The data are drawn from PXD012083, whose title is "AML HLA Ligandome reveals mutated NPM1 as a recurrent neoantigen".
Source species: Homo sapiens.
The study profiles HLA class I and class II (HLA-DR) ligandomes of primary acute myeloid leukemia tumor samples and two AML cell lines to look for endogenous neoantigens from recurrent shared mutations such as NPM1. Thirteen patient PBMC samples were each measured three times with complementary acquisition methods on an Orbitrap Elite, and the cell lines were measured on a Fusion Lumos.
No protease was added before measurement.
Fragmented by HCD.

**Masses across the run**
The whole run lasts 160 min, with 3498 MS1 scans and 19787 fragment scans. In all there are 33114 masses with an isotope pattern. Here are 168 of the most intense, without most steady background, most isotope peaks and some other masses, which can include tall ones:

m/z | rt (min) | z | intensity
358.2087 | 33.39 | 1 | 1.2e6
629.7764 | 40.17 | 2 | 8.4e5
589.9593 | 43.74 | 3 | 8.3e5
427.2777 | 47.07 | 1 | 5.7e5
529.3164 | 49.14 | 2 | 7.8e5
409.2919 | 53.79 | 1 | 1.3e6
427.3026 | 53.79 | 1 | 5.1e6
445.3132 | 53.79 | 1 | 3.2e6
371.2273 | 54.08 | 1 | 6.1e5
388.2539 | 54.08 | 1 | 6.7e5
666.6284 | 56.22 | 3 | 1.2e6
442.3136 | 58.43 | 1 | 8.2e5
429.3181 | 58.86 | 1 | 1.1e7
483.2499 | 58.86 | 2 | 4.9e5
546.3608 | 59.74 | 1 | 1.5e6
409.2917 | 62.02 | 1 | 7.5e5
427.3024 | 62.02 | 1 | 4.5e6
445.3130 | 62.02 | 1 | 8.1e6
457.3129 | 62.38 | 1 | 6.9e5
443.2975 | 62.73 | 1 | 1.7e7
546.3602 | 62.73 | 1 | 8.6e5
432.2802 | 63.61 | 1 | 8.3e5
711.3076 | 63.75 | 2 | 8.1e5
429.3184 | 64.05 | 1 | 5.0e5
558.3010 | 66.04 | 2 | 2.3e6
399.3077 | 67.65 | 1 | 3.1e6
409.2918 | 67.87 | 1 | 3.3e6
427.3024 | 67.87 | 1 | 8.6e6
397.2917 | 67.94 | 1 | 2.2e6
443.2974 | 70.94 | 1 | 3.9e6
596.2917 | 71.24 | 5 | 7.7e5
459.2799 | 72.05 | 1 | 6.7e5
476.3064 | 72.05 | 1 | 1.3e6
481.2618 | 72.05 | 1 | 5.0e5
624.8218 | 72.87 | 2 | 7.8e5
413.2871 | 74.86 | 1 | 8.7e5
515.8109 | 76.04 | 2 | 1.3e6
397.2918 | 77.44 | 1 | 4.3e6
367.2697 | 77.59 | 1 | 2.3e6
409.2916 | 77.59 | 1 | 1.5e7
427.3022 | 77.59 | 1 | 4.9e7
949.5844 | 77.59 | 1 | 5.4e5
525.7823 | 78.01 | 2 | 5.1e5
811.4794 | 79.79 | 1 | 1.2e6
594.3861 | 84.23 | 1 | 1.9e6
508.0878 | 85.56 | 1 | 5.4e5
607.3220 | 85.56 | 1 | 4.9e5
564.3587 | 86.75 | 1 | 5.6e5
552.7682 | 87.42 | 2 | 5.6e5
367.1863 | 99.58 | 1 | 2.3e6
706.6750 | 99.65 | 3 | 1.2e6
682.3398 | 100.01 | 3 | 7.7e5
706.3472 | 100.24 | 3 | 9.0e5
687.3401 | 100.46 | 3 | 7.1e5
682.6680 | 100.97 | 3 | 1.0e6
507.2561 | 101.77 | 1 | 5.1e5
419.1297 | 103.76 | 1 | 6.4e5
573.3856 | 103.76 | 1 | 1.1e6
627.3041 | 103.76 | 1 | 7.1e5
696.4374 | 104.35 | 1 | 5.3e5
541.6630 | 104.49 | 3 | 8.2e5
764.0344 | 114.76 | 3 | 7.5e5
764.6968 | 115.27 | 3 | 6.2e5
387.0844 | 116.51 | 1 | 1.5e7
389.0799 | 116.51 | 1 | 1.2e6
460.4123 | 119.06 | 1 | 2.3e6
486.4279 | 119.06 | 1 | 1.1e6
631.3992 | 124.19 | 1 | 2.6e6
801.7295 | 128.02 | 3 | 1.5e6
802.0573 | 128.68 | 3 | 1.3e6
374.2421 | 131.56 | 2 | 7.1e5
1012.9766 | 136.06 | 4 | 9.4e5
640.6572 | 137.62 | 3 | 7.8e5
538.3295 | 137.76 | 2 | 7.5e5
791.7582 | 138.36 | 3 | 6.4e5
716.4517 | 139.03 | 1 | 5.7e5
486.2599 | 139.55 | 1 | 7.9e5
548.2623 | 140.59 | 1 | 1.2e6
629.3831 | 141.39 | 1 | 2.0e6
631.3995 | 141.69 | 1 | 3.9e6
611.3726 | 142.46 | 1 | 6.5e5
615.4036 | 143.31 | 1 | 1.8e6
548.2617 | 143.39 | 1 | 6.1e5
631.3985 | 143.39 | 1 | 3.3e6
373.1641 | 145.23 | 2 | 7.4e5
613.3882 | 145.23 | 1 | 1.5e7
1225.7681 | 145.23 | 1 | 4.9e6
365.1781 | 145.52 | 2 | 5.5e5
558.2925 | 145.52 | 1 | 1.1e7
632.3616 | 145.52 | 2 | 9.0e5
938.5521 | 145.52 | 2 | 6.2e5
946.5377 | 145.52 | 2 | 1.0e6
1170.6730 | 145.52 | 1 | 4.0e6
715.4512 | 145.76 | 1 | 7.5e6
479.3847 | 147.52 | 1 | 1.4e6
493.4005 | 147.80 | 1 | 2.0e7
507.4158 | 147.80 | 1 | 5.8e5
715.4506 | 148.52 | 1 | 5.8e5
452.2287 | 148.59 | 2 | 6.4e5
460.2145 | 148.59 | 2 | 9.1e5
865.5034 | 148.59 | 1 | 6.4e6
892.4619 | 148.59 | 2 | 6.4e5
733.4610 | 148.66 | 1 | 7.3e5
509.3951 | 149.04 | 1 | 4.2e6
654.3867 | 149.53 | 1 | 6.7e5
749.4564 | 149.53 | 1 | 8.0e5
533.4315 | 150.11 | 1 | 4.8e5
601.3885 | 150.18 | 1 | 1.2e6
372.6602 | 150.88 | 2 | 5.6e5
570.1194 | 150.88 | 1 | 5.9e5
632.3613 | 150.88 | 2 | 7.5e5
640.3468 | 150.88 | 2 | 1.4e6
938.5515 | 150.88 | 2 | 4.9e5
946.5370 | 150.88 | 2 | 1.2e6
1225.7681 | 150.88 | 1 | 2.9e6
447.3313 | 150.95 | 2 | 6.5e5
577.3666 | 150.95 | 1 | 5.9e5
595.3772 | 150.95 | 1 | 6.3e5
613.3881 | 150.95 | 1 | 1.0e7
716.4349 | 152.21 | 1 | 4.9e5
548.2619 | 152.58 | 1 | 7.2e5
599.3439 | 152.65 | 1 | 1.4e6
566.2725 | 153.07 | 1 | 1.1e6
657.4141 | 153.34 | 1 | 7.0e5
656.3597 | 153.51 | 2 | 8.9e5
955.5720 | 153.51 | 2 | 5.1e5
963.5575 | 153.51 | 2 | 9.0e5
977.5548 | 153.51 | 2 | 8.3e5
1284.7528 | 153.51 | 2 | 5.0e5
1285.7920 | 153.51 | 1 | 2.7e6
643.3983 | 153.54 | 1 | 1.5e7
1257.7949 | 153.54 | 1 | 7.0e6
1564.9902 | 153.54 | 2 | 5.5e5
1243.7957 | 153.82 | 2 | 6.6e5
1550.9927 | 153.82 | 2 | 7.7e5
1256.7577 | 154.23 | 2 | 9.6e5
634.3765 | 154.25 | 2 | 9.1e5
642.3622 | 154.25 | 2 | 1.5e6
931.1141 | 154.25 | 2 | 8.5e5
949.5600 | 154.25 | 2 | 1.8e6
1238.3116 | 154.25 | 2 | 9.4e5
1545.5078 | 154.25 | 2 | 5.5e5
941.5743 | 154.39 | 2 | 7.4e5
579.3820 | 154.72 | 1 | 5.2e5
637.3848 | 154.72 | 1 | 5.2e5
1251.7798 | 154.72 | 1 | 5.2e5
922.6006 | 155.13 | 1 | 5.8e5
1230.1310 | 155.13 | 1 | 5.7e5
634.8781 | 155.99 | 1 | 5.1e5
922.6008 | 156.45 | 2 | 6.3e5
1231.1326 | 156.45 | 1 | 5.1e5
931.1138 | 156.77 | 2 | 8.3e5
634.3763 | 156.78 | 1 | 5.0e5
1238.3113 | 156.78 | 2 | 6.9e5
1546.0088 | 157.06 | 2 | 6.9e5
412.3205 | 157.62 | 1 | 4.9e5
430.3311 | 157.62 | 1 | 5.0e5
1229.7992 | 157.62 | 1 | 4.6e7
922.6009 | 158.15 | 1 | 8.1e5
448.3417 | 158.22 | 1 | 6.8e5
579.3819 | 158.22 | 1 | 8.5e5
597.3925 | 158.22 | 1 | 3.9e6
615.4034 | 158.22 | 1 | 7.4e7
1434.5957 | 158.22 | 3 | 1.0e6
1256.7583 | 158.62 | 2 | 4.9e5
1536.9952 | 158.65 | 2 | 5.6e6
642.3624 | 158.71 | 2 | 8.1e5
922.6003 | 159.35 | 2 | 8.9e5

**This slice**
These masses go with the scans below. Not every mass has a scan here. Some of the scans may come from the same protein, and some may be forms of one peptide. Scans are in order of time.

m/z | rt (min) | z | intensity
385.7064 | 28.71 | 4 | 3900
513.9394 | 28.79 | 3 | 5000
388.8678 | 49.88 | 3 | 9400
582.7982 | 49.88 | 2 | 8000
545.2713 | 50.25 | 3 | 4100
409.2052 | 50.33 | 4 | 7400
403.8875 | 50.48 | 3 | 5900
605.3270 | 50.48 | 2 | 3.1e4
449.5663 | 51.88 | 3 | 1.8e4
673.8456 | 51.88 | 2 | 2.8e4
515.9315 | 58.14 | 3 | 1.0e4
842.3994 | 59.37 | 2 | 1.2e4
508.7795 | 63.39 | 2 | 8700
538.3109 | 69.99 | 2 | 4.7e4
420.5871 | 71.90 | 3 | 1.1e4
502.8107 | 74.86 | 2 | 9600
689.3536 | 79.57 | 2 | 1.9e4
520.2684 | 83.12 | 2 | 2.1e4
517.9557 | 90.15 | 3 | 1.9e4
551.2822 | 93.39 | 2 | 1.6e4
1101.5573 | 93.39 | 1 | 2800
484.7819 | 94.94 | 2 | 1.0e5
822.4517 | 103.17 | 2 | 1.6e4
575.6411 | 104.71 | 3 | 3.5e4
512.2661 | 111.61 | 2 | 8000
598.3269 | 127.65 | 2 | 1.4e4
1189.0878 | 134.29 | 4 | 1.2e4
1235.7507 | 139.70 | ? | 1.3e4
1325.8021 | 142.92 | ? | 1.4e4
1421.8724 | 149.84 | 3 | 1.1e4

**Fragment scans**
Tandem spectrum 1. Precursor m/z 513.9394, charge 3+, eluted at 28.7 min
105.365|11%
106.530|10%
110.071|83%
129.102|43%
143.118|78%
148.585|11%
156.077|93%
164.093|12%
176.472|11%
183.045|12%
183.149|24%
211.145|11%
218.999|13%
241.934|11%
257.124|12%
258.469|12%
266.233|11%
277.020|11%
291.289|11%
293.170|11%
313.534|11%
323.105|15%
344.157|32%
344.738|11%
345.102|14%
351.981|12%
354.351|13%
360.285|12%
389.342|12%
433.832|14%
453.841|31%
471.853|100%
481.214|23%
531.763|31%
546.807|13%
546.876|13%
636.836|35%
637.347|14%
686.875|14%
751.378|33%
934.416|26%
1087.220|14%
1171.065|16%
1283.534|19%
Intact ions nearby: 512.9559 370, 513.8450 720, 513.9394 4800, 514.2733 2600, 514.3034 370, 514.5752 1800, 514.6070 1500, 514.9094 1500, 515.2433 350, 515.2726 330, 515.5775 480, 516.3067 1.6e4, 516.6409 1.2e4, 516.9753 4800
Peak labels: 156.077 = y1 +H, 257.124 = y2 +T, 344.157 = y3 +S, 481.214 = y4 +H, 934.416 = y9, 531.763 = y10(2+) +K, 636.836 = y12(2+) +PL, 143.118 = a2, 183.149 = int LP-CO, 211.145 = int LP, 110.071 = imm(H)
Plausible peptides:
#1 GLPPLKASHSAHSTH, 99%
Protein: ATP-dependent RNA helicase DHX15 (DHX15, O43143)

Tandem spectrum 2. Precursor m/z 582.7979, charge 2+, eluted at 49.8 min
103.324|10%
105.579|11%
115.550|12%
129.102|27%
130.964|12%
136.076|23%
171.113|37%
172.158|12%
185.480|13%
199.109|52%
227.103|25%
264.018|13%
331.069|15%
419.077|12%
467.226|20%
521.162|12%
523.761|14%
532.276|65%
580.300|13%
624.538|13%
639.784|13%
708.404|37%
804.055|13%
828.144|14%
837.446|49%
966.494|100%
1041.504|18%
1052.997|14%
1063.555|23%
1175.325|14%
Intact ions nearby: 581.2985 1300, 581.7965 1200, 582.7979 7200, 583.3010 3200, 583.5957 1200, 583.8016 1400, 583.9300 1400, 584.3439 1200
Peak labels: 467.226 = y3 +REY, 708.404 = y5 +KI, 837.446 = y6 +E, 966.494 = y7 +E, 1063.555 = y8 +P, 532.276 = y8(2+), 199.109 = b2 +TP, 523.761 = y8-NH3(2+), 171.113 = a2, 227.103 = int PE, 136.076 = imm(Y)
Plausible peptides:
#1 TPEEKIREY, 99%
Protein: Heterogeneous nuclear ribonucleoprotein D0 (HNRNPD, Q14103)

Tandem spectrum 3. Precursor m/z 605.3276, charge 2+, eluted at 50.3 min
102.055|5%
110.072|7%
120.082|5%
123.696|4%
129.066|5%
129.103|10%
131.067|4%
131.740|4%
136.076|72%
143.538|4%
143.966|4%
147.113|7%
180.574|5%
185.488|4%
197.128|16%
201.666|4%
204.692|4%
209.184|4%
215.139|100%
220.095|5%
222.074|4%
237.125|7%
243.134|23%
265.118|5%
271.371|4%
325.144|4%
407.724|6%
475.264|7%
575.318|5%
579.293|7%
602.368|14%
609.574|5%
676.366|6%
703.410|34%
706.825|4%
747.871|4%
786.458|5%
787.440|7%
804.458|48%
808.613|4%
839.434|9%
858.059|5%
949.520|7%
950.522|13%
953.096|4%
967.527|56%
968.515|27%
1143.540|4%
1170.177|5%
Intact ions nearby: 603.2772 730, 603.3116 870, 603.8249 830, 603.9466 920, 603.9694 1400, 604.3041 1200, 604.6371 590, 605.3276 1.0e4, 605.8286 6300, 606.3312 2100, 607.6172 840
Peak labels: 147.113 = y1 +K, 602.368 = y5, 703.410 = y6 +T, 804.458 = y7 +T, 967.527 = y8 +Y, 243.134 = b2 +EI, 129.103 = y1-H2O, 786.458 = y7-H2O, 787.440 = y7-NH3, 949.520 = y8-H2O, 475.264 = y8-H2O(2+), 102.055 = a1, 215.139 = a2, 237.125 = int YT-CO, 265.118 = int YT, 136.076 = imm(Y)
Plausible peptides:
#1 EIYTTGRLEK, 99%
Protein: Cohesin subunit SA-2 (STAG2, Q8N3U4)

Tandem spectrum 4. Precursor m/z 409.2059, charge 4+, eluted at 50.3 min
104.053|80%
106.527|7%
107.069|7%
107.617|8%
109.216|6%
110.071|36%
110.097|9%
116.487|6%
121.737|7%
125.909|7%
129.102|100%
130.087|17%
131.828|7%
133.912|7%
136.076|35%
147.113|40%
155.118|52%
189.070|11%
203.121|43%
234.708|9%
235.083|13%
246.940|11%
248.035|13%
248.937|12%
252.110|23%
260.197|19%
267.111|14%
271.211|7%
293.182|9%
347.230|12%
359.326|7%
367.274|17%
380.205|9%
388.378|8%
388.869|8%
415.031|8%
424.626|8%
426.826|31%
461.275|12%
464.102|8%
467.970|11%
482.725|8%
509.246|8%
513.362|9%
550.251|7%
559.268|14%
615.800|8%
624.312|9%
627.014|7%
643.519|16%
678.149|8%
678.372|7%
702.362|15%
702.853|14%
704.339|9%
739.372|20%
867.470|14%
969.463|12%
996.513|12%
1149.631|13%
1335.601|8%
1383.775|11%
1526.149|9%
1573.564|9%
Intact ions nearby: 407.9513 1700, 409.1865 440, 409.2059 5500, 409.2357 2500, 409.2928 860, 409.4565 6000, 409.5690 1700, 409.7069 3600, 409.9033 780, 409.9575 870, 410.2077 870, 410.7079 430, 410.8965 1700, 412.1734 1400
Peak labels: 147.113 = y1 +K, 260.197 = y2 +L, 347.230 = y3 +S, 461.275 = y4 +N, 739.372 = y6 +YD, 867.470 = y7 +K, 996.513 = y8 +E, 624.312 = y10(2+) +NH, 702.362 = y12(2+) +GV, 129.102 = y1-H2O, 130.087 = y1-NH3, 559.268 = y5-NH3, 615.800 = y10-NH3(2+), 203.121 = a2, 104.053 = imm(M), 110.071 = imm(H), 136.076 = imm(Y)
Plausible peptides:
#1 VMGVNHEKYDNSLK, 99%
Protein: Glyceraldehyde-3-phosphate dehydrogenase (GAPDH, P04406)

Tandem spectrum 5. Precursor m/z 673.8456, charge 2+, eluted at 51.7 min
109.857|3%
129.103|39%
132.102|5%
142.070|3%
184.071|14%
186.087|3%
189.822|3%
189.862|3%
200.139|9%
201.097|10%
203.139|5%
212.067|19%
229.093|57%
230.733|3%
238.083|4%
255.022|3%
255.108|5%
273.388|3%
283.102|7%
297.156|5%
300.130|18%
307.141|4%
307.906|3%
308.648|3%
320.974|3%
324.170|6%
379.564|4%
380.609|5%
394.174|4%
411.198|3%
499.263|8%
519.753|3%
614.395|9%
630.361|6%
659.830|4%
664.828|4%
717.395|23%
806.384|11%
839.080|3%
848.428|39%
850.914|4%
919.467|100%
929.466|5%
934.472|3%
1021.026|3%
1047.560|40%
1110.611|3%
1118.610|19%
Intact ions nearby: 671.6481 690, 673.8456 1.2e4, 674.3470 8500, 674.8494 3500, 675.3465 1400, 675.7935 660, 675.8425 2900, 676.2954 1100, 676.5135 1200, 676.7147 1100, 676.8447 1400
Peak labels: 132.102 = y1 +I, 203.139 = y2 +A, 630.361 = y6, 717.395 = y7 +S, 848.428 = y8 +M, 919.467 = y9 +A, 1047.560 = y10 +K, 1118.610 = y11 +A, 229.093 = b2 +NN, 300.130 = b3 +A, 499.263 = b5 +KA, 212.067 = b2-NH3, 283.102 = b3-NH3, 411.198 = b4-NH3, 307.141 = b6-NH3(2+), 201.097 = a2, 186.087 = int NA, 200.139 = int AK
Plausible peptides:
#1 NNAKAMSARAEAI, 99%
Protein: Large ribosomal subunit protein eL29 (RPL29, P47914)

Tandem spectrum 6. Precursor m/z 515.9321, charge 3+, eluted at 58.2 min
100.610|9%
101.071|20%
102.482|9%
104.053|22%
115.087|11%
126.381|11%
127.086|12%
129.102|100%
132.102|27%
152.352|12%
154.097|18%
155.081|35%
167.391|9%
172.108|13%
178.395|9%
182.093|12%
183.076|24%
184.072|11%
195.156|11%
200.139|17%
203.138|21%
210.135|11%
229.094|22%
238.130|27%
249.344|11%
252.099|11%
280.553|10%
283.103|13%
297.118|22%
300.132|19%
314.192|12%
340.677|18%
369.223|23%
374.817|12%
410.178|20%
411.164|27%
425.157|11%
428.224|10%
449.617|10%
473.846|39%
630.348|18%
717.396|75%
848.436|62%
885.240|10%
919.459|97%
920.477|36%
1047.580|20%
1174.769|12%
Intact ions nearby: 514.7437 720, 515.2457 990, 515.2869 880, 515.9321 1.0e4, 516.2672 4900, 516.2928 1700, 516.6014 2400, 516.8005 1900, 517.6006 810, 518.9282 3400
Relative to scan 5, this peptide measures about 199.10 Da heavier. Shared peaks include that scan's y1, y2, y6, y7, y8, y9 and y10.
Peak labels: 132.102 = y1 +I, 203.138 = y2 +A, 630.348 = y6, 717.396 = y7 +S, 848.436 = y8 +M, 919.459 = y9 +A, 1047.580 = y10 +K, 182.093 = b2-H2O, 183.076 = b2-NH3, 297.118 = b3-NH3, 410.178 = b4-H2O, 411.164 = b4-NH3, 340.677 = b7-H2O(2+), 101.071 = a1, 172.108 = a2, 200.139 = int AK, 229.094 = int NN, 300.132 = int ANN, 428.224 = int NNAK, 104.053 = imm(M)
Plausible peptides:
#1 QANNAKAMSARAEAI, 99%
Protein: Large ribosomal subunit protein eL29 (RPL29, P47914)

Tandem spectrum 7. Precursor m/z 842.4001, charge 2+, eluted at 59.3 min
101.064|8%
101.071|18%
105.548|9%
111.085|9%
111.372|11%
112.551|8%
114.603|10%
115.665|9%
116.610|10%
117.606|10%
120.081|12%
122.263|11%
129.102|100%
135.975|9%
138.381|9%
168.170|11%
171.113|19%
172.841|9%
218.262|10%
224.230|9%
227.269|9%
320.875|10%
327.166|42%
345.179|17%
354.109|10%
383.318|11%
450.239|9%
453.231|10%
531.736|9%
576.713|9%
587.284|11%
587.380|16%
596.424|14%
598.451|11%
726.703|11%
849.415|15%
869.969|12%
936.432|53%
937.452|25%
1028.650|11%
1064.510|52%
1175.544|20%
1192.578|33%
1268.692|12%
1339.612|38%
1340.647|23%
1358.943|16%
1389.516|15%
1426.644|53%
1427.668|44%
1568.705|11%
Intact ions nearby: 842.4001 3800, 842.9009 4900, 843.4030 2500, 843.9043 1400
Peak labels: 849.415 = y8, 936.432 = y9 +S, 1064.510 = y10 +Q, 1192.578 = y11 +Q, 1339.612 = y12 +F, 1426.644 = y13 +S, 345.179 = b3 +(+42.01)-SKS, 1175.544 = y11-NH3, 327.166 = b3-H2O, 101.071 = imm(Q), 120.081 = imm(F)
Plausible peptides:
#1 (+42.01)-SKSFQQSSLSRDSQG, 90%
Protein: Matrin-3 (MATR3, P43243)

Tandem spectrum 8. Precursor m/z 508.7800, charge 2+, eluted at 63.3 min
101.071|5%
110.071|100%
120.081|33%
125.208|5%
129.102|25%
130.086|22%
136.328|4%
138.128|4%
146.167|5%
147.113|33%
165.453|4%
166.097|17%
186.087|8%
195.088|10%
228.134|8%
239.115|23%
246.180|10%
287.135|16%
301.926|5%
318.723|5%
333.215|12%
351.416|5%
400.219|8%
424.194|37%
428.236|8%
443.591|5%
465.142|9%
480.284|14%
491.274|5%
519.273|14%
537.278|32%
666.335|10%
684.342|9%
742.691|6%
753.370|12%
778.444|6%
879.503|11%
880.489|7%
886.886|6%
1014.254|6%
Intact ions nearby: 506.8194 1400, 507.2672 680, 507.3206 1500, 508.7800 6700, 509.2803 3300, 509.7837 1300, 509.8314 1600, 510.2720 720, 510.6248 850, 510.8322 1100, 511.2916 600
Peak labels: 147.113 = y1 +K, 246.180 = y2 +V, 333.215 = y3 +S, 480.284 = y4 +F, 778.444 = y7 +ANI, 879.503 = y8 +T, 239.115 = b2 +HT, 424.194 = b4 +AN, 537.278 = b5 +I, 684.342 = b6 +F, 129.102 = y1-H2O, 130.086 = y1-NH3, 519.273 = b5-H2O, 666.335 = b6-H2O, 753.370 = b7-H2O, 186.087 = int AN, 228.134 = int NI, 287.135 = int TAN, 400.219 = int TANI, 110.071 = imm(H), 120.081 = imm(F)
Plausible peptides:
#1 HTANIFSVK, 99%
Protein: WD and tetratricopeptide repeats protein 1 (WDTC1, Q8N5D0)

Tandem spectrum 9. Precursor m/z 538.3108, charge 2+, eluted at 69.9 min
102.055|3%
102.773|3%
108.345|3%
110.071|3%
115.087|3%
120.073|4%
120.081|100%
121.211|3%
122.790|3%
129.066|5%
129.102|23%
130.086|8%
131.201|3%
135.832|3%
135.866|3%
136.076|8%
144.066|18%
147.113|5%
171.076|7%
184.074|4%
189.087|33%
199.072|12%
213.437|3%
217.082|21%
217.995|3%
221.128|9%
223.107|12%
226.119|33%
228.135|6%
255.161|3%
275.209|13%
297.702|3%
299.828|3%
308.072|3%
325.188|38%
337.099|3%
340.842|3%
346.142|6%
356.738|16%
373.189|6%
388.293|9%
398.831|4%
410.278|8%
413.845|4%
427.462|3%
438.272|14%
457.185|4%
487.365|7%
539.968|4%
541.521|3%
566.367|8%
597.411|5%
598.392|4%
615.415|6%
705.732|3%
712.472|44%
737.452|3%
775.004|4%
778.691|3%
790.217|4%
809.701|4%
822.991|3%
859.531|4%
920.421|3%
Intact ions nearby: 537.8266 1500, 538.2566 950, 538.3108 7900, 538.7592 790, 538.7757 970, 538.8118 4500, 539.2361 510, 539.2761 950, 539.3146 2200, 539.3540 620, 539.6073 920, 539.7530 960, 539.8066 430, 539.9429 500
Peak labels: 147.113 = y1 +K, 275.209 = y2 +K, 388.293 = y3 +L, 487.365 = y4 +V, 615.415 = y5 +Q, 712.472 = y6 +P, 356.738 = y6(2+), 859.531 = y7 +F, 217.082 = b2 +DT, 129.102 = y1-H2O, 130.086 = y1-NH3, 598.392 = y5-NH3, 199.072 = b2-H2O, 346.142 = b3-H2O, 189.087 = a2, 226.119 = int PQ, 228.135 = int QV, 325.188 = int PQV, 373.189 = int FPQ, 438.272 = int PQVL, 566.367 = int PQVLK, 120.081 = imm(F)
Plausible peptides:
#1 DTFPQVLKK, 99%
Protein: 3'-5' exoribonuclease 1 (ERI1, Q8IV48)

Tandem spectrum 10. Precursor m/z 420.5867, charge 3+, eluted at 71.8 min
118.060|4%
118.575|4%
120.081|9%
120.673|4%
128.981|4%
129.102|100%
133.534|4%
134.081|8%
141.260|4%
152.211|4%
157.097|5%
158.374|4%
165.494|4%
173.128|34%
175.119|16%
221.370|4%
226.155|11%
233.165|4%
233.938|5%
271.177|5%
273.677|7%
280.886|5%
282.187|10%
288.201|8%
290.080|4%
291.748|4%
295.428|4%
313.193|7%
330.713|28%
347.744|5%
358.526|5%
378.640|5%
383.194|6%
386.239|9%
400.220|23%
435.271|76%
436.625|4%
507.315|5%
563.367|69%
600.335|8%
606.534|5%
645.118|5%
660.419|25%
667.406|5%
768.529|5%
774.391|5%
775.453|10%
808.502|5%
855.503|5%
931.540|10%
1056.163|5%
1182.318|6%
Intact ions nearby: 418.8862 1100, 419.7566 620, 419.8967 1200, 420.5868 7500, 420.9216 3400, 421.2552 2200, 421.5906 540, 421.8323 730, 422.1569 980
Peak labels: 175.119 = y1 +R, 288.201 = y2 +L, 435.271 = y3 +F, 563.367 = y4 +K, 282.187 = y4(2+), 660.419 = y5 +P, 330.713 = y5(2+), 775.453 = y6 +D, 931.540 = y8 +GV, 386.239 = b4, 600.335 = b6 +VD, 271.177 = y2-NH3, 273.677 = y4-NH3(2+), 173.128 = a2, 129.102 = int GV-CO, 157.097 = int GV, 226.155 = int PK, 400.220 = int KGVD, 120.081 = imm(F)
Plausible peptides:
#1 SLKGVDPKFLR, 99%
Protein: Large ribosomal subunit protein eL29 (RPL29, P47914)

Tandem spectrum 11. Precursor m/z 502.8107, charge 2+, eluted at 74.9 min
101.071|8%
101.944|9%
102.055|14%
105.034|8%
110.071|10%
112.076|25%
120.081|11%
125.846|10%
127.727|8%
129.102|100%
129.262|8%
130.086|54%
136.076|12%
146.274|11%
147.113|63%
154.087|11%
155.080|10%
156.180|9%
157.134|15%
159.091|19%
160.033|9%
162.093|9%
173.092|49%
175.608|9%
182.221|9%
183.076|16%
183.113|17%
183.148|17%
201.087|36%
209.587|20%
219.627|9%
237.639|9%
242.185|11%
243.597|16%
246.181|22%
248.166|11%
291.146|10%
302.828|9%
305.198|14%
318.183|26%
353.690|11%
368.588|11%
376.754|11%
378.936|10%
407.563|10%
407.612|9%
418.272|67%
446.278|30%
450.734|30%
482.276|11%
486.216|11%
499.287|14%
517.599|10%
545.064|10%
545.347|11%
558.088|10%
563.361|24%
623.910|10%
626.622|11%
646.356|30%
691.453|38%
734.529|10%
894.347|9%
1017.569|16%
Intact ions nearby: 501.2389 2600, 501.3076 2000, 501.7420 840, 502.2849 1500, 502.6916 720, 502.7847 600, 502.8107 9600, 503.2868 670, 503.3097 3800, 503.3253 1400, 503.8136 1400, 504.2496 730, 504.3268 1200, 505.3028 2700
Peak labels: 147.113 = y1 +K, 246.181 = y2 +V, 563.361 = y5 +GFL, 691.453 = y6 +K, 201.087 = b2 +EA, 499.287 = b5 +IKG, 646.356 = b6 +F, 129.102 = y1-H2O, 130.086 = y1-NH3, 183.076 = b2-H2O, 102.055 = a1, 173.092 = a2, 318.183 = int GFL, 446.278 = int IKGF, 120.081 = imm(F)
Plausible peptides:
#1 EAIKGFLVK, 99%
Protein: Receptor-type tyrosine-protein kinase FLT3 (FLT3, P36888)

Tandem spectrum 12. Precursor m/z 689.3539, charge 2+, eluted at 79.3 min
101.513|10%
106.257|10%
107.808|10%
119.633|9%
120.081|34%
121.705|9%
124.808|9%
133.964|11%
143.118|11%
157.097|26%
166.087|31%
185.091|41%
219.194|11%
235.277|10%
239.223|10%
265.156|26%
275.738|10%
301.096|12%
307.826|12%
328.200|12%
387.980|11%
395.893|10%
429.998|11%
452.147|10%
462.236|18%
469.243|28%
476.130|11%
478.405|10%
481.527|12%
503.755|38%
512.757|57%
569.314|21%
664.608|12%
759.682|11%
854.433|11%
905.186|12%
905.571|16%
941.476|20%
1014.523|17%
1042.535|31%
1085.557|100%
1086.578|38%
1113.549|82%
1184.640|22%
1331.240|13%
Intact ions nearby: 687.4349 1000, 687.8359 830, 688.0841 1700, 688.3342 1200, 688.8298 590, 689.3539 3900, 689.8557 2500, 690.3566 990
Peak labels: 166.087 = y1 +F, 265.156 = y2 +V, 185.091 = b2 +SP, 569.314 = b5 +VER, 854.433 = b8 +PST, 941.476 = b9 +S, 1042.535 = b10 +T, 1113.549 = b11 +A, 462.236 = b9-H2O(2+), 512.757 = b10-H2O(2+), 157.097 = a2, 1014.523 = a10, 1085.557 = a11, 120.081 = imm(F)
Plausible peptides:
#1 SPVERPSTSTAVF, 99%
Protein: Nucleoprotein TPR (TPR, P12270)

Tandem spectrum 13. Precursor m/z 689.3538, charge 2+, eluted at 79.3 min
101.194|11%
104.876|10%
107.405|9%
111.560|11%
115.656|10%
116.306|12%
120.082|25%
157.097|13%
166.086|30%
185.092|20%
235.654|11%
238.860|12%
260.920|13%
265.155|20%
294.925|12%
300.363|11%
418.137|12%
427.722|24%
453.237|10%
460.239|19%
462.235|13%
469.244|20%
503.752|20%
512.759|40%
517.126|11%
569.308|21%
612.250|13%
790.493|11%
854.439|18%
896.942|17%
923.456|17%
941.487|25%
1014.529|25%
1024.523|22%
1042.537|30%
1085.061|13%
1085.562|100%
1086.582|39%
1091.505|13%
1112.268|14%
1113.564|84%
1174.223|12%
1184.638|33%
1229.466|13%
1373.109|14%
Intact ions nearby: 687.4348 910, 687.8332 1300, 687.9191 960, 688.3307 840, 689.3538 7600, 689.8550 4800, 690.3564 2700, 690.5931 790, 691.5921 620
Same precursor as scan 12 and at about the same time. Recurring here: that scan's b2, b5, b8, b9, b10, b11, y1 and y2.
Peak labels: 166.086 = y1 +F, 265.155 = y2 +V, 185.092 = b2 +SP, 569.308 = b5 +VER, 854.439 = b8 +PST, 427.722 = b8(2+), 941.487 = b9 +S, 1042.537 = b10 +T, 1113.564 = b11 +A, 923.456 = b9-H2O, 462.235 = b9-H2O(2+), 1024.523 = b10-H2O, 512.759 = b10-H2O(2+), 157.097 = a2, 1014.529 = a10, 1085.562 = a11, 120.082 = imm(F)
Plausible peptides:
#1 SPVERPSTSTAVF, 99%
Protein: Nucleoprotein TPR (TPR, P12270)

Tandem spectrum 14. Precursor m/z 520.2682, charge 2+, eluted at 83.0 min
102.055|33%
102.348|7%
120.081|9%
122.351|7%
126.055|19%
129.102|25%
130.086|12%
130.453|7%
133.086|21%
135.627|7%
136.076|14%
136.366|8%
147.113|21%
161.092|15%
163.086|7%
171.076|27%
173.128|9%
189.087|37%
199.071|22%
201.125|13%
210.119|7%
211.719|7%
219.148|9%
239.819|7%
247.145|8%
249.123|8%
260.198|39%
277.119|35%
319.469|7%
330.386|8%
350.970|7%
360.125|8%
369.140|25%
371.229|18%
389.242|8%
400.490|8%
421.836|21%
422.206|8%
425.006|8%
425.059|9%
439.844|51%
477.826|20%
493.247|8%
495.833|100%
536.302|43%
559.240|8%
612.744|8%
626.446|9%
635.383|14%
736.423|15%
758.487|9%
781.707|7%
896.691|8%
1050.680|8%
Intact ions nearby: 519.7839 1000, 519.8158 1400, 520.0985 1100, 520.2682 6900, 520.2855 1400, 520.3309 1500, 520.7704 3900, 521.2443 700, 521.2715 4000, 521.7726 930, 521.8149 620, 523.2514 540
Peak labels: 147.113 = y1 +K, 260.198 = y2 +L, 389.242 = y3 +E, 536.302 = y4 +F, 635.383 = y5 +V, 736.423 = y6 +T, 129.102 = y1-H2O, 130.086 = y1-NH3, 371.229 = y3-H2O, 199.071 = b2-H2O, 102.055 = a1, 189.087 = a2, 120.081 = imm(F)
Plausible peptides:
#1 ESSTVFELK, 90%
Protein: Elongin-B (ELOB, Q15370)

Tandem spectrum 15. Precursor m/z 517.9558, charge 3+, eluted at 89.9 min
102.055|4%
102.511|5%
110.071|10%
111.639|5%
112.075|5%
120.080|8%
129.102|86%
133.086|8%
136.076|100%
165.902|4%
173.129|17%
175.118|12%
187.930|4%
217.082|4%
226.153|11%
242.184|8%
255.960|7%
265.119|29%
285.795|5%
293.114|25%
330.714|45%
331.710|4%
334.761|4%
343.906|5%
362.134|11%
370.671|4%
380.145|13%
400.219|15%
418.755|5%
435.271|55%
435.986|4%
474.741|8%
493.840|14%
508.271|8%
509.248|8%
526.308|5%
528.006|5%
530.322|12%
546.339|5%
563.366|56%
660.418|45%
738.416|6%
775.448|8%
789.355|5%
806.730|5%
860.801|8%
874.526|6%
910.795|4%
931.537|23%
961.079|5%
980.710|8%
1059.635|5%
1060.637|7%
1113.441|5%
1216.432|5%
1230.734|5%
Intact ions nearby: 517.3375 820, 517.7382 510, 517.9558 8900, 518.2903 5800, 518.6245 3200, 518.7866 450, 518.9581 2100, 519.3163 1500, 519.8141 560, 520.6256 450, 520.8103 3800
Against scan 10, the neutral mass is about 292.11 Da heavier. The peaks in common include scan 10's y1, y3, y4, y5, y5(2+), y6 and y8.
Peak labels: 175.118 = y1 +R, 435.271 = y3 +FL, 563.366 = y4 +K, 660.418 = y5 +P, 330.714 = y5(2+), 775.448 = y6 +D, 874.526 = y7 +V, 931.537 = y8 +G, 1059.635 = y9 +K, 530.322 = y9(2+), 293.114 = b2 +YE, 380.145 = b3 +S, 546.339 = y4-NH3, 362.134 = b3-H2O, 265.119 = a2, 217.082 = int ES, 400.219 = int KGVD, 102.055 = imm(E), 120.080 = imm(F), 136.076 = imm(Y)
Plausible peptides:
#1 YESLKGVDPKFLR, 99%
Protein: Large ribosomal subunit protein eL29 (RPL29, P47914)

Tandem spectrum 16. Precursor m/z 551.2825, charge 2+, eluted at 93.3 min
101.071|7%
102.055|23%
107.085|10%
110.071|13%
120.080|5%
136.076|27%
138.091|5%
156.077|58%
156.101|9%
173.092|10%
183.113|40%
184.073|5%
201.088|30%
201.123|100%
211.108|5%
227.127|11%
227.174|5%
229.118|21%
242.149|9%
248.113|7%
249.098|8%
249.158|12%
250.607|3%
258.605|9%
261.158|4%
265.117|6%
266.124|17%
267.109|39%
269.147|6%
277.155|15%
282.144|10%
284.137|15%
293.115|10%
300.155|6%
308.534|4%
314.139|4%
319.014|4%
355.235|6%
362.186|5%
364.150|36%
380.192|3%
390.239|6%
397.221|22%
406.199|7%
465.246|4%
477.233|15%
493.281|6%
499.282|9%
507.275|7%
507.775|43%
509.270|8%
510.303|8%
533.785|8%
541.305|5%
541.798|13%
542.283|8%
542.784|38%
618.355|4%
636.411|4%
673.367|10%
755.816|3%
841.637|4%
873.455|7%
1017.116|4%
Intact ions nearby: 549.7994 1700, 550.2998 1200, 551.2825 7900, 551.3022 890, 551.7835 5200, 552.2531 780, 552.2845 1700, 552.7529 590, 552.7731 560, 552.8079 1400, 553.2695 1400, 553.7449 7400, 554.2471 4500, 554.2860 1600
Peak labels: 156.077 = y1 +H, 284.137 = y2 +Q, 397.221 = y3 +L, 510.303 = y4 +L, 673.367 = y5 +Y, 873.455 = y7 +AE, 229.118 = b2 +EV, 300.155 = b3 +A, 266.124 = y2-H2O, 267.109 = y2-NH3, 380.192 = y3-NH3, 493.281 = y4-NH3, 211.108 = b2-H2O, 282.144 = b3-H2O, 102.055 = a1, 201.123 = a2, 542.283 = prec-H2O(2+), 173.092 = int AE-CO, 201.088 = int AE, 227.174 = int LL, 242.149 = int LQ, 249.158 = int YL-CO, 265.117 = int EY-CO, 277.155 = int YL, 293.115 = int EY, 355.235 = int LLQ, 364.150 = int AEY, 390.239 = int YLL, 406.199 = int EYL, 477.233 = int AEYL, 101.071 = imm(Q), 110.071 = imm(H), 136.076 = imm(Y)
Plausible peptides:
#1 EVAEYLLQH, 99%
Protein: Poly [ADP-ribose] polymerase tankyrase-2 (TNKS2, Q9H2K2)

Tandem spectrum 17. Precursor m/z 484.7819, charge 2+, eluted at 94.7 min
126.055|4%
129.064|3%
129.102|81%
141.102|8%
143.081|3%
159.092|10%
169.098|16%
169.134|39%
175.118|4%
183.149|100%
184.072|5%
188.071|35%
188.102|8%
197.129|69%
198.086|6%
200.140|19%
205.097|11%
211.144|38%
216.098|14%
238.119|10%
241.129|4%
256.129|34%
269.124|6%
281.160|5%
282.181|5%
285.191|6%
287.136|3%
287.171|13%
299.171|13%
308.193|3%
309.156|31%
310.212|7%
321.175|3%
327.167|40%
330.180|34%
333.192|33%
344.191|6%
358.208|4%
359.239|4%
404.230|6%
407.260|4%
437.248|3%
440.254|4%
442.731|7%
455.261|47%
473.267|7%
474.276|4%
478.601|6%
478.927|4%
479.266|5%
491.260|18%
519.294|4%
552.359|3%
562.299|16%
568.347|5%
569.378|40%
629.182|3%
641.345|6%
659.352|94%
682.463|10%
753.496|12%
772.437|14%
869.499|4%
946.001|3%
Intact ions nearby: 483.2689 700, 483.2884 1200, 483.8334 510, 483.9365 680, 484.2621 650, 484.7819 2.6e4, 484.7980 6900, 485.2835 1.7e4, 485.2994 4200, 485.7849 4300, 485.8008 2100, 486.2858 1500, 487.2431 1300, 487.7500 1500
Peak labels: 205.097 = y1 +W, 333.192 = y2 +K, 404.230 = y3 +A, 491.260 = y4 +S, 562.299 = y5 +A, 659.352 = y6 +P, 330.180 = y6(2+), 772.437 = y7 +L, 197.129 = b2 +VP, 310.212 = b3 +L, 641.345 = y6-H2O, 321.175 = y6-H2O(2+), 169.134 = a2, 238.119 = int PAS-H2O, 256.129 = int PAS, 282.181 = int LPA, 287.171 = int SAK, 327.167 = int PASA, 358.208 = int ASAK, 455.261 = int PASAK, 159.092 = imm(W)
Plausible peptides:
#1 VPLPASAKW, 99%
Protein: Tapasin (TAPBP, O15533)
Another precursor seems to contribute: NTALPLALR (2+), giving 175.118 = y1, 216.098 = b2, 287.136 = b3, 359.239 = y3, 569.378 = y5, 682.463 = y6, 753.496 = y7

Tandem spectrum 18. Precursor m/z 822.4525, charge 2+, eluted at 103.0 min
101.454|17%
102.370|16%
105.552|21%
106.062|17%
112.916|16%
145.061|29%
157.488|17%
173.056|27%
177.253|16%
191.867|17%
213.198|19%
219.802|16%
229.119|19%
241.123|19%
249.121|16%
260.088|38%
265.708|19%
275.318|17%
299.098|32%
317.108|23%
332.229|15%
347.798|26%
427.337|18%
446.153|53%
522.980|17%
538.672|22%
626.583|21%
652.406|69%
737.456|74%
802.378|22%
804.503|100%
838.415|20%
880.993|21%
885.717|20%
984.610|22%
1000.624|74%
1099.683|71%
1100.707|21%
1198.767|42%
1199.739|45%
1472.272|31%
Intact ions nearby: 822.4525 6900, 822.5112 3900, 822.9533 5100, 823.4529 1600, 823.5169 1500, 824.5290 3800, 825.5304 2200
Peak labels: 1000.624 = y9, 1099.683 = y10 +V, 1198.767 = y11 +V, 173.056 = b2 +DG, 260.088 = b3 +S, 317.108 = b4 +G, 446.153 = b5 +E, 299.098 = b4-H2O, 145.061 = a2
Plausible peptides:
#1 DGSGEVVLSRKVLLDG, 90%
Protein: Complement C3 (C3, P01024)

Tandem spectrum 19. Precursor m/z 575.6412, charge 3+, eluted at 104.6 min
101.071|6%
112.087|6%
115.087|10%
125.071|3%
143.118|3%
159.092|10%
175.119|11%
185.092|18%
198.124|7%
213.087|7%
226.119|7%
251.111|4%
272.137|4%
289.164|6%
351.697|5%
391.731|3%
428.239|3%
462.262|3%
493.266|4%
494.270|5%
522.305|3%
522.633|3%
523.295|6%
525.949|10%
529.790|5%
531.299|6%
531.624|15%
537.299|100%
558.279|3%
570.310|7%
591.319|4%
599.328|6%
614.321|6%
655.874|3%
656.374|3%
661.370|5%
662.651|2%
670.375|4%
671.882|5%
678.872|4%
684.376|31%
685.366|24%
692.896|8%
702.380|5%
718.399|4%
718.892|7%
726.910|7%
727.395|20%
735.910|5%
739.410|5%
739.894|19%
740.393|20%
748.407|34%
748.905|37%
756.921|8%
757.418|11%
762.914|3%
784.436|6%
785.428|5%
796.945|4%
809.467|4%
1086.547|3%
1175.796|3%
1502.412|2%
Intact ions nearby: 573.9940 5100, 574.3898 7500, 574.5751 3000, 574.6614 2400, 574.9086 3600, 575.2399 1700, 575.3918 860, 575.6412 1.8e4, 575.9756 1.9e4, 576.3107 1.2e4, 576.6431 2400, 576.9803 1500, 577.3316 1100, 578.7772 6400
Peak labels: 175.119 = y1 +R, 289.164 = y2 +N, 702.380 = y5 +AWR, 351.697 = y5(2+), 494.270 = y7(2+) +WV, 529.790 = y8(2+) +A, 692.896 = y11(2+) +GIR, 462.262 = y11(3+), 756.921 = y12(2+) +Q, 537.299 = y13(3+) +P, 213.087 = b2 +DP, 718.892 = b12(2+), 272.137 = y2-NH3, 428.239 = y3-NH3, 614.321 = y4-NH3, 685.366 = y5-NH3, 784.436 = y6-NH3, 599.328 = y9-NH3(2+), 655.874 = y10-NH3(2+), 684.376 = y11-NH3(2+), 748.407 = y12-NH3(2+), 796.945 = y13-NH3(2+), 185.092 = a2, 101.071 = imm(Q), 112.087 = imm(R-NH3), 159.092 = imm(W), 656.374 = y10-NH3(2+) isotope, 748.905 = y12-NH3(2+) isotope, 757.418 = y12(2+) isotope
Plausible peptides:
#1 DPQGIRAWVAWRNR, 99%
Protein: Lysozyme C (LYZ, P61626)

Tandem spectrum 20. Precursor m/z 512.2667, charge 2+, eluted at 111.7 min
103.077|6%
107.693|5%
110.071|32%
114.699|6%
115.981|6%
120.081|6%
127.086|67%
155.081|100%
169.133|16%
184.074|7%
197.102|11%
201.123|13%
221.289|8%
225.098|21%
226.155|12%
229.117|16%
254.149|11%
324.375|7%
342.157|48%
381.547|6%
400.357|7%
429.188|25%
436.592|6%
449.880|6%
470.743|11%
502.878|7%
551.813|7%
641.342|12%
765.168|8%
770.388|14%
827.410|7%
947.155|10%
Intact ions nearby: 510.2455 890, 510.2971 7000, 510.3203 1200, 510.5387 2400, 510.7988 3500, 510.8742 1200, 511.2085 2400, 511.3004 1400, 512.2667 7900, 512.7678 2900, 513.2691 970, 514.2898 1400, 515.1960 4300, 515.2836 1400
Peak labels: 342.157 = y2 +HW, 429.188 = y3 +S, 641.342 = y5 +VI, 770.388 = y6 +E, 155.081 = b2 +GP, 254.149 = b3 +V, 127.086 = a2, 226.155 = a3, 197.102 = int SH-CO, 201.123 = int IS, 225.098 = int SH, 229.117 = int VE, 110.071 = imm(H)
Plausible peptides:
#1 GPVEVISHW, 99%
Protein: Putative lipid scramblase CLPTM1 (CLPTM1, O96005)

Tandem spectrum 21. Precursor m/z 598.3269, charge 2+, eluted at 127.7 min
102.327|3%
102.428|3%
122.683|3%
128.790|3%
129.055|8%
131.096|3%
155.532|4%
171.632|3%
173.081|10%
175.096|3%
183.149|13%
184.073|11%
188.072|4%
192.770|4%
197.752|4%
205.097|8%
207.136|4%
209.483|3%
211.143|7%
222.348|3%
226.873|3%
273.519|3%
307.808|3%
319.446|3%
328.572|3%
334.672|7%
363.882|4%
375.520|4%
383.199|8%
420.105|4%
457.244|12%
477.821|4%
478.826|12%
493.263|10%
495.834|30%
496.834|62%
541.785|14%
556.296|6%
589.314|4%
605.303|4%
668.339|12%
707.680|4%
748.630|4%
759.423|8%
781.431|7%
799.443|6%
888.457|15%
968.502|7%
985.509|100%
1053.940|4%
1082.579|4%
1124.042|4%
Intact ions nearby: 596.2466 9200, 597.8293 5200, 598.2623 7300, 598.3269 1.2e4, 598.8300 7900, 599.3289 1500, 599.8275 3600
Peak labels: 205.097 = y1 +W, 759.423 = y6, 888.457 = y7 +E, 985.509 = y8 +P, 493.263 = y8(2+), 1082.579 = y9 +P, 541.785 = y9(2+), 211.143 = b2 +LP, 183.149 = a2, 589.314 = prec-H2O(2+), 668.339 = int PELRGD
Plausible peptides:
#1 LPPELRGDLW, 98%
Protein: Ankyrin repeat and BTB/POZ domain-containing protein 1 (ABTB1, Q969K4)

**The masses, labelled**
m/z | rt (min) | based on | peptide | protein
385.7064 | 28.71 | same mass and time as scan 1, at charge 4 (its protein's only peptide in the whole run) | GLPPLKASHSAHSTH | DHX15 (rests on one peptide)
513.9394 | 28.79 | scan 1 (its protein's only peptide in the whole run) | GLPPLKASHSAHSTH | DHX15 (rests on one peptide)
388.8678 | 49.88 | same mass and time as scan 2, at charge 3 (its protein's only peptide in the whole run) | TPEEKIREY | HNRNPD (rests on one peptide)
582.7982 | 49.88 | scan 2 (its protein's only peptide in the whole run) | TPEEKIREY | HNRNPD (rests on one peptide)
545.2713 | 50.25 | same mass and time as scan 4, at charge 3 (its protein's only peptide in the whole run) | VMGVNHEKYDNSLK | GAPDH (rests on one peptide)
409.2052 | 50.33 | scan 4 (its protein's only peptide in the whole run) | VMGVNHEKYDNSLK | GAPDH (rests on one peptide)
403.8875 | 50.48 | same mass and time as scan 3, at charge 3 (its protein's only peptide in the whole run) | EIYTTGRLEK | STAG2 (rests on one peptide)
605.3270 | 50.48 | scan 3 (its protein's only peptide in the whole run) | EIYTTGRLEK | STAG2 (rests on one peptide)
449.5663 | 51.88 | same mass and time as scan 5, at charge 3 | NNAKAMSARAEAI | RPL29
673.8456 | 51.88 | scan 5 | NNAKAMSARAEAI | RPL29
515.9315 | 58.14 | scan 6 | QANNAKAMSARAEAI | RPL29
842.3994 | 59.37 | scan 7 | (+42.01)-SKSFQQSSLSRDSQG | MATR3
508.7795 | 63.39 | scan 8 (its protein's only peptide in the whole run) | HTANIFSVK | WDTC1 (rests on one peptide)
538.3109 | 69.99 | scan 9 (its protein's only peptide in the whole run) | DTFPQVLKK | ERI1 (rests on one peptide)
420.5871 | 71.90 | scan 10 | SLKGVDPKFLR | RPL29
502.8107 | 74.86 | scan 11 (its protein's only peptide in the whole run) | EAIKGFLVK | FLT3 (rests on one peptide)
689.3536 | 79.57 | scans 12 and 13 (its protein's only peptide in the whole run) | SPVERPSTSTAVF | TPR (rests on one peptide)
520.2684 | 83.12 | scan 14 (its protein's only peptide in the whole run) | ESSTVFELK | ELOB (rests on one peptide)
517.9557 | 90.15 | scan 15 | YESLKGVDPKFLR | RPL29
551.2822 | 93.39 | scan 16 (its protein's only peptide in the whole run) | EVAEYLLQH | TNKS2 (rests on one peptide)
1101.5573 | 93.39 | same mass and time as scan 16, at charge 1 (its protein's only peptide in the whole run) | EVAEYLLQH | TNKS2 (rests on one peptide)
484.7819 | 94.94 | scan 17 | VPLPASAKW | TAPBP
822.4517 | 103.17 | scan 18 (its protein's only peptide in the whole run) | DGSGEVVLSRKVLLDG | C3 (rests on one peptide)
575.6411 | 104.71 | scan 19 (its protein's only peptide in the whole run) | DPQGIRAWVAWRNR | LYZ (rests on one peptide)
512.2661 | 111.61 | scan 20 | GPVEVISHW | CLPTM1
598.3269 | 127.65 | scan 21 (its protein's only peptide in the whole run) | LPPELRGDLW | ABTB1 (rests on one peptide)
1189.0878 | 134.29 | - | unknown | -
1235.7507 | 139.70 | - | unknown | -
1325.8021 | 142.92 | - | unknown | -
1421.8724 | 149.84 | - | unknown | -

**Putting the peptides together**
- Scans 5, 6, 10 and 15: 4 peptides of Large ribosomal subunit protein eL29 (RPL29, P47914). These scans cover residues 29-41 and 58-72 of its 159 residues.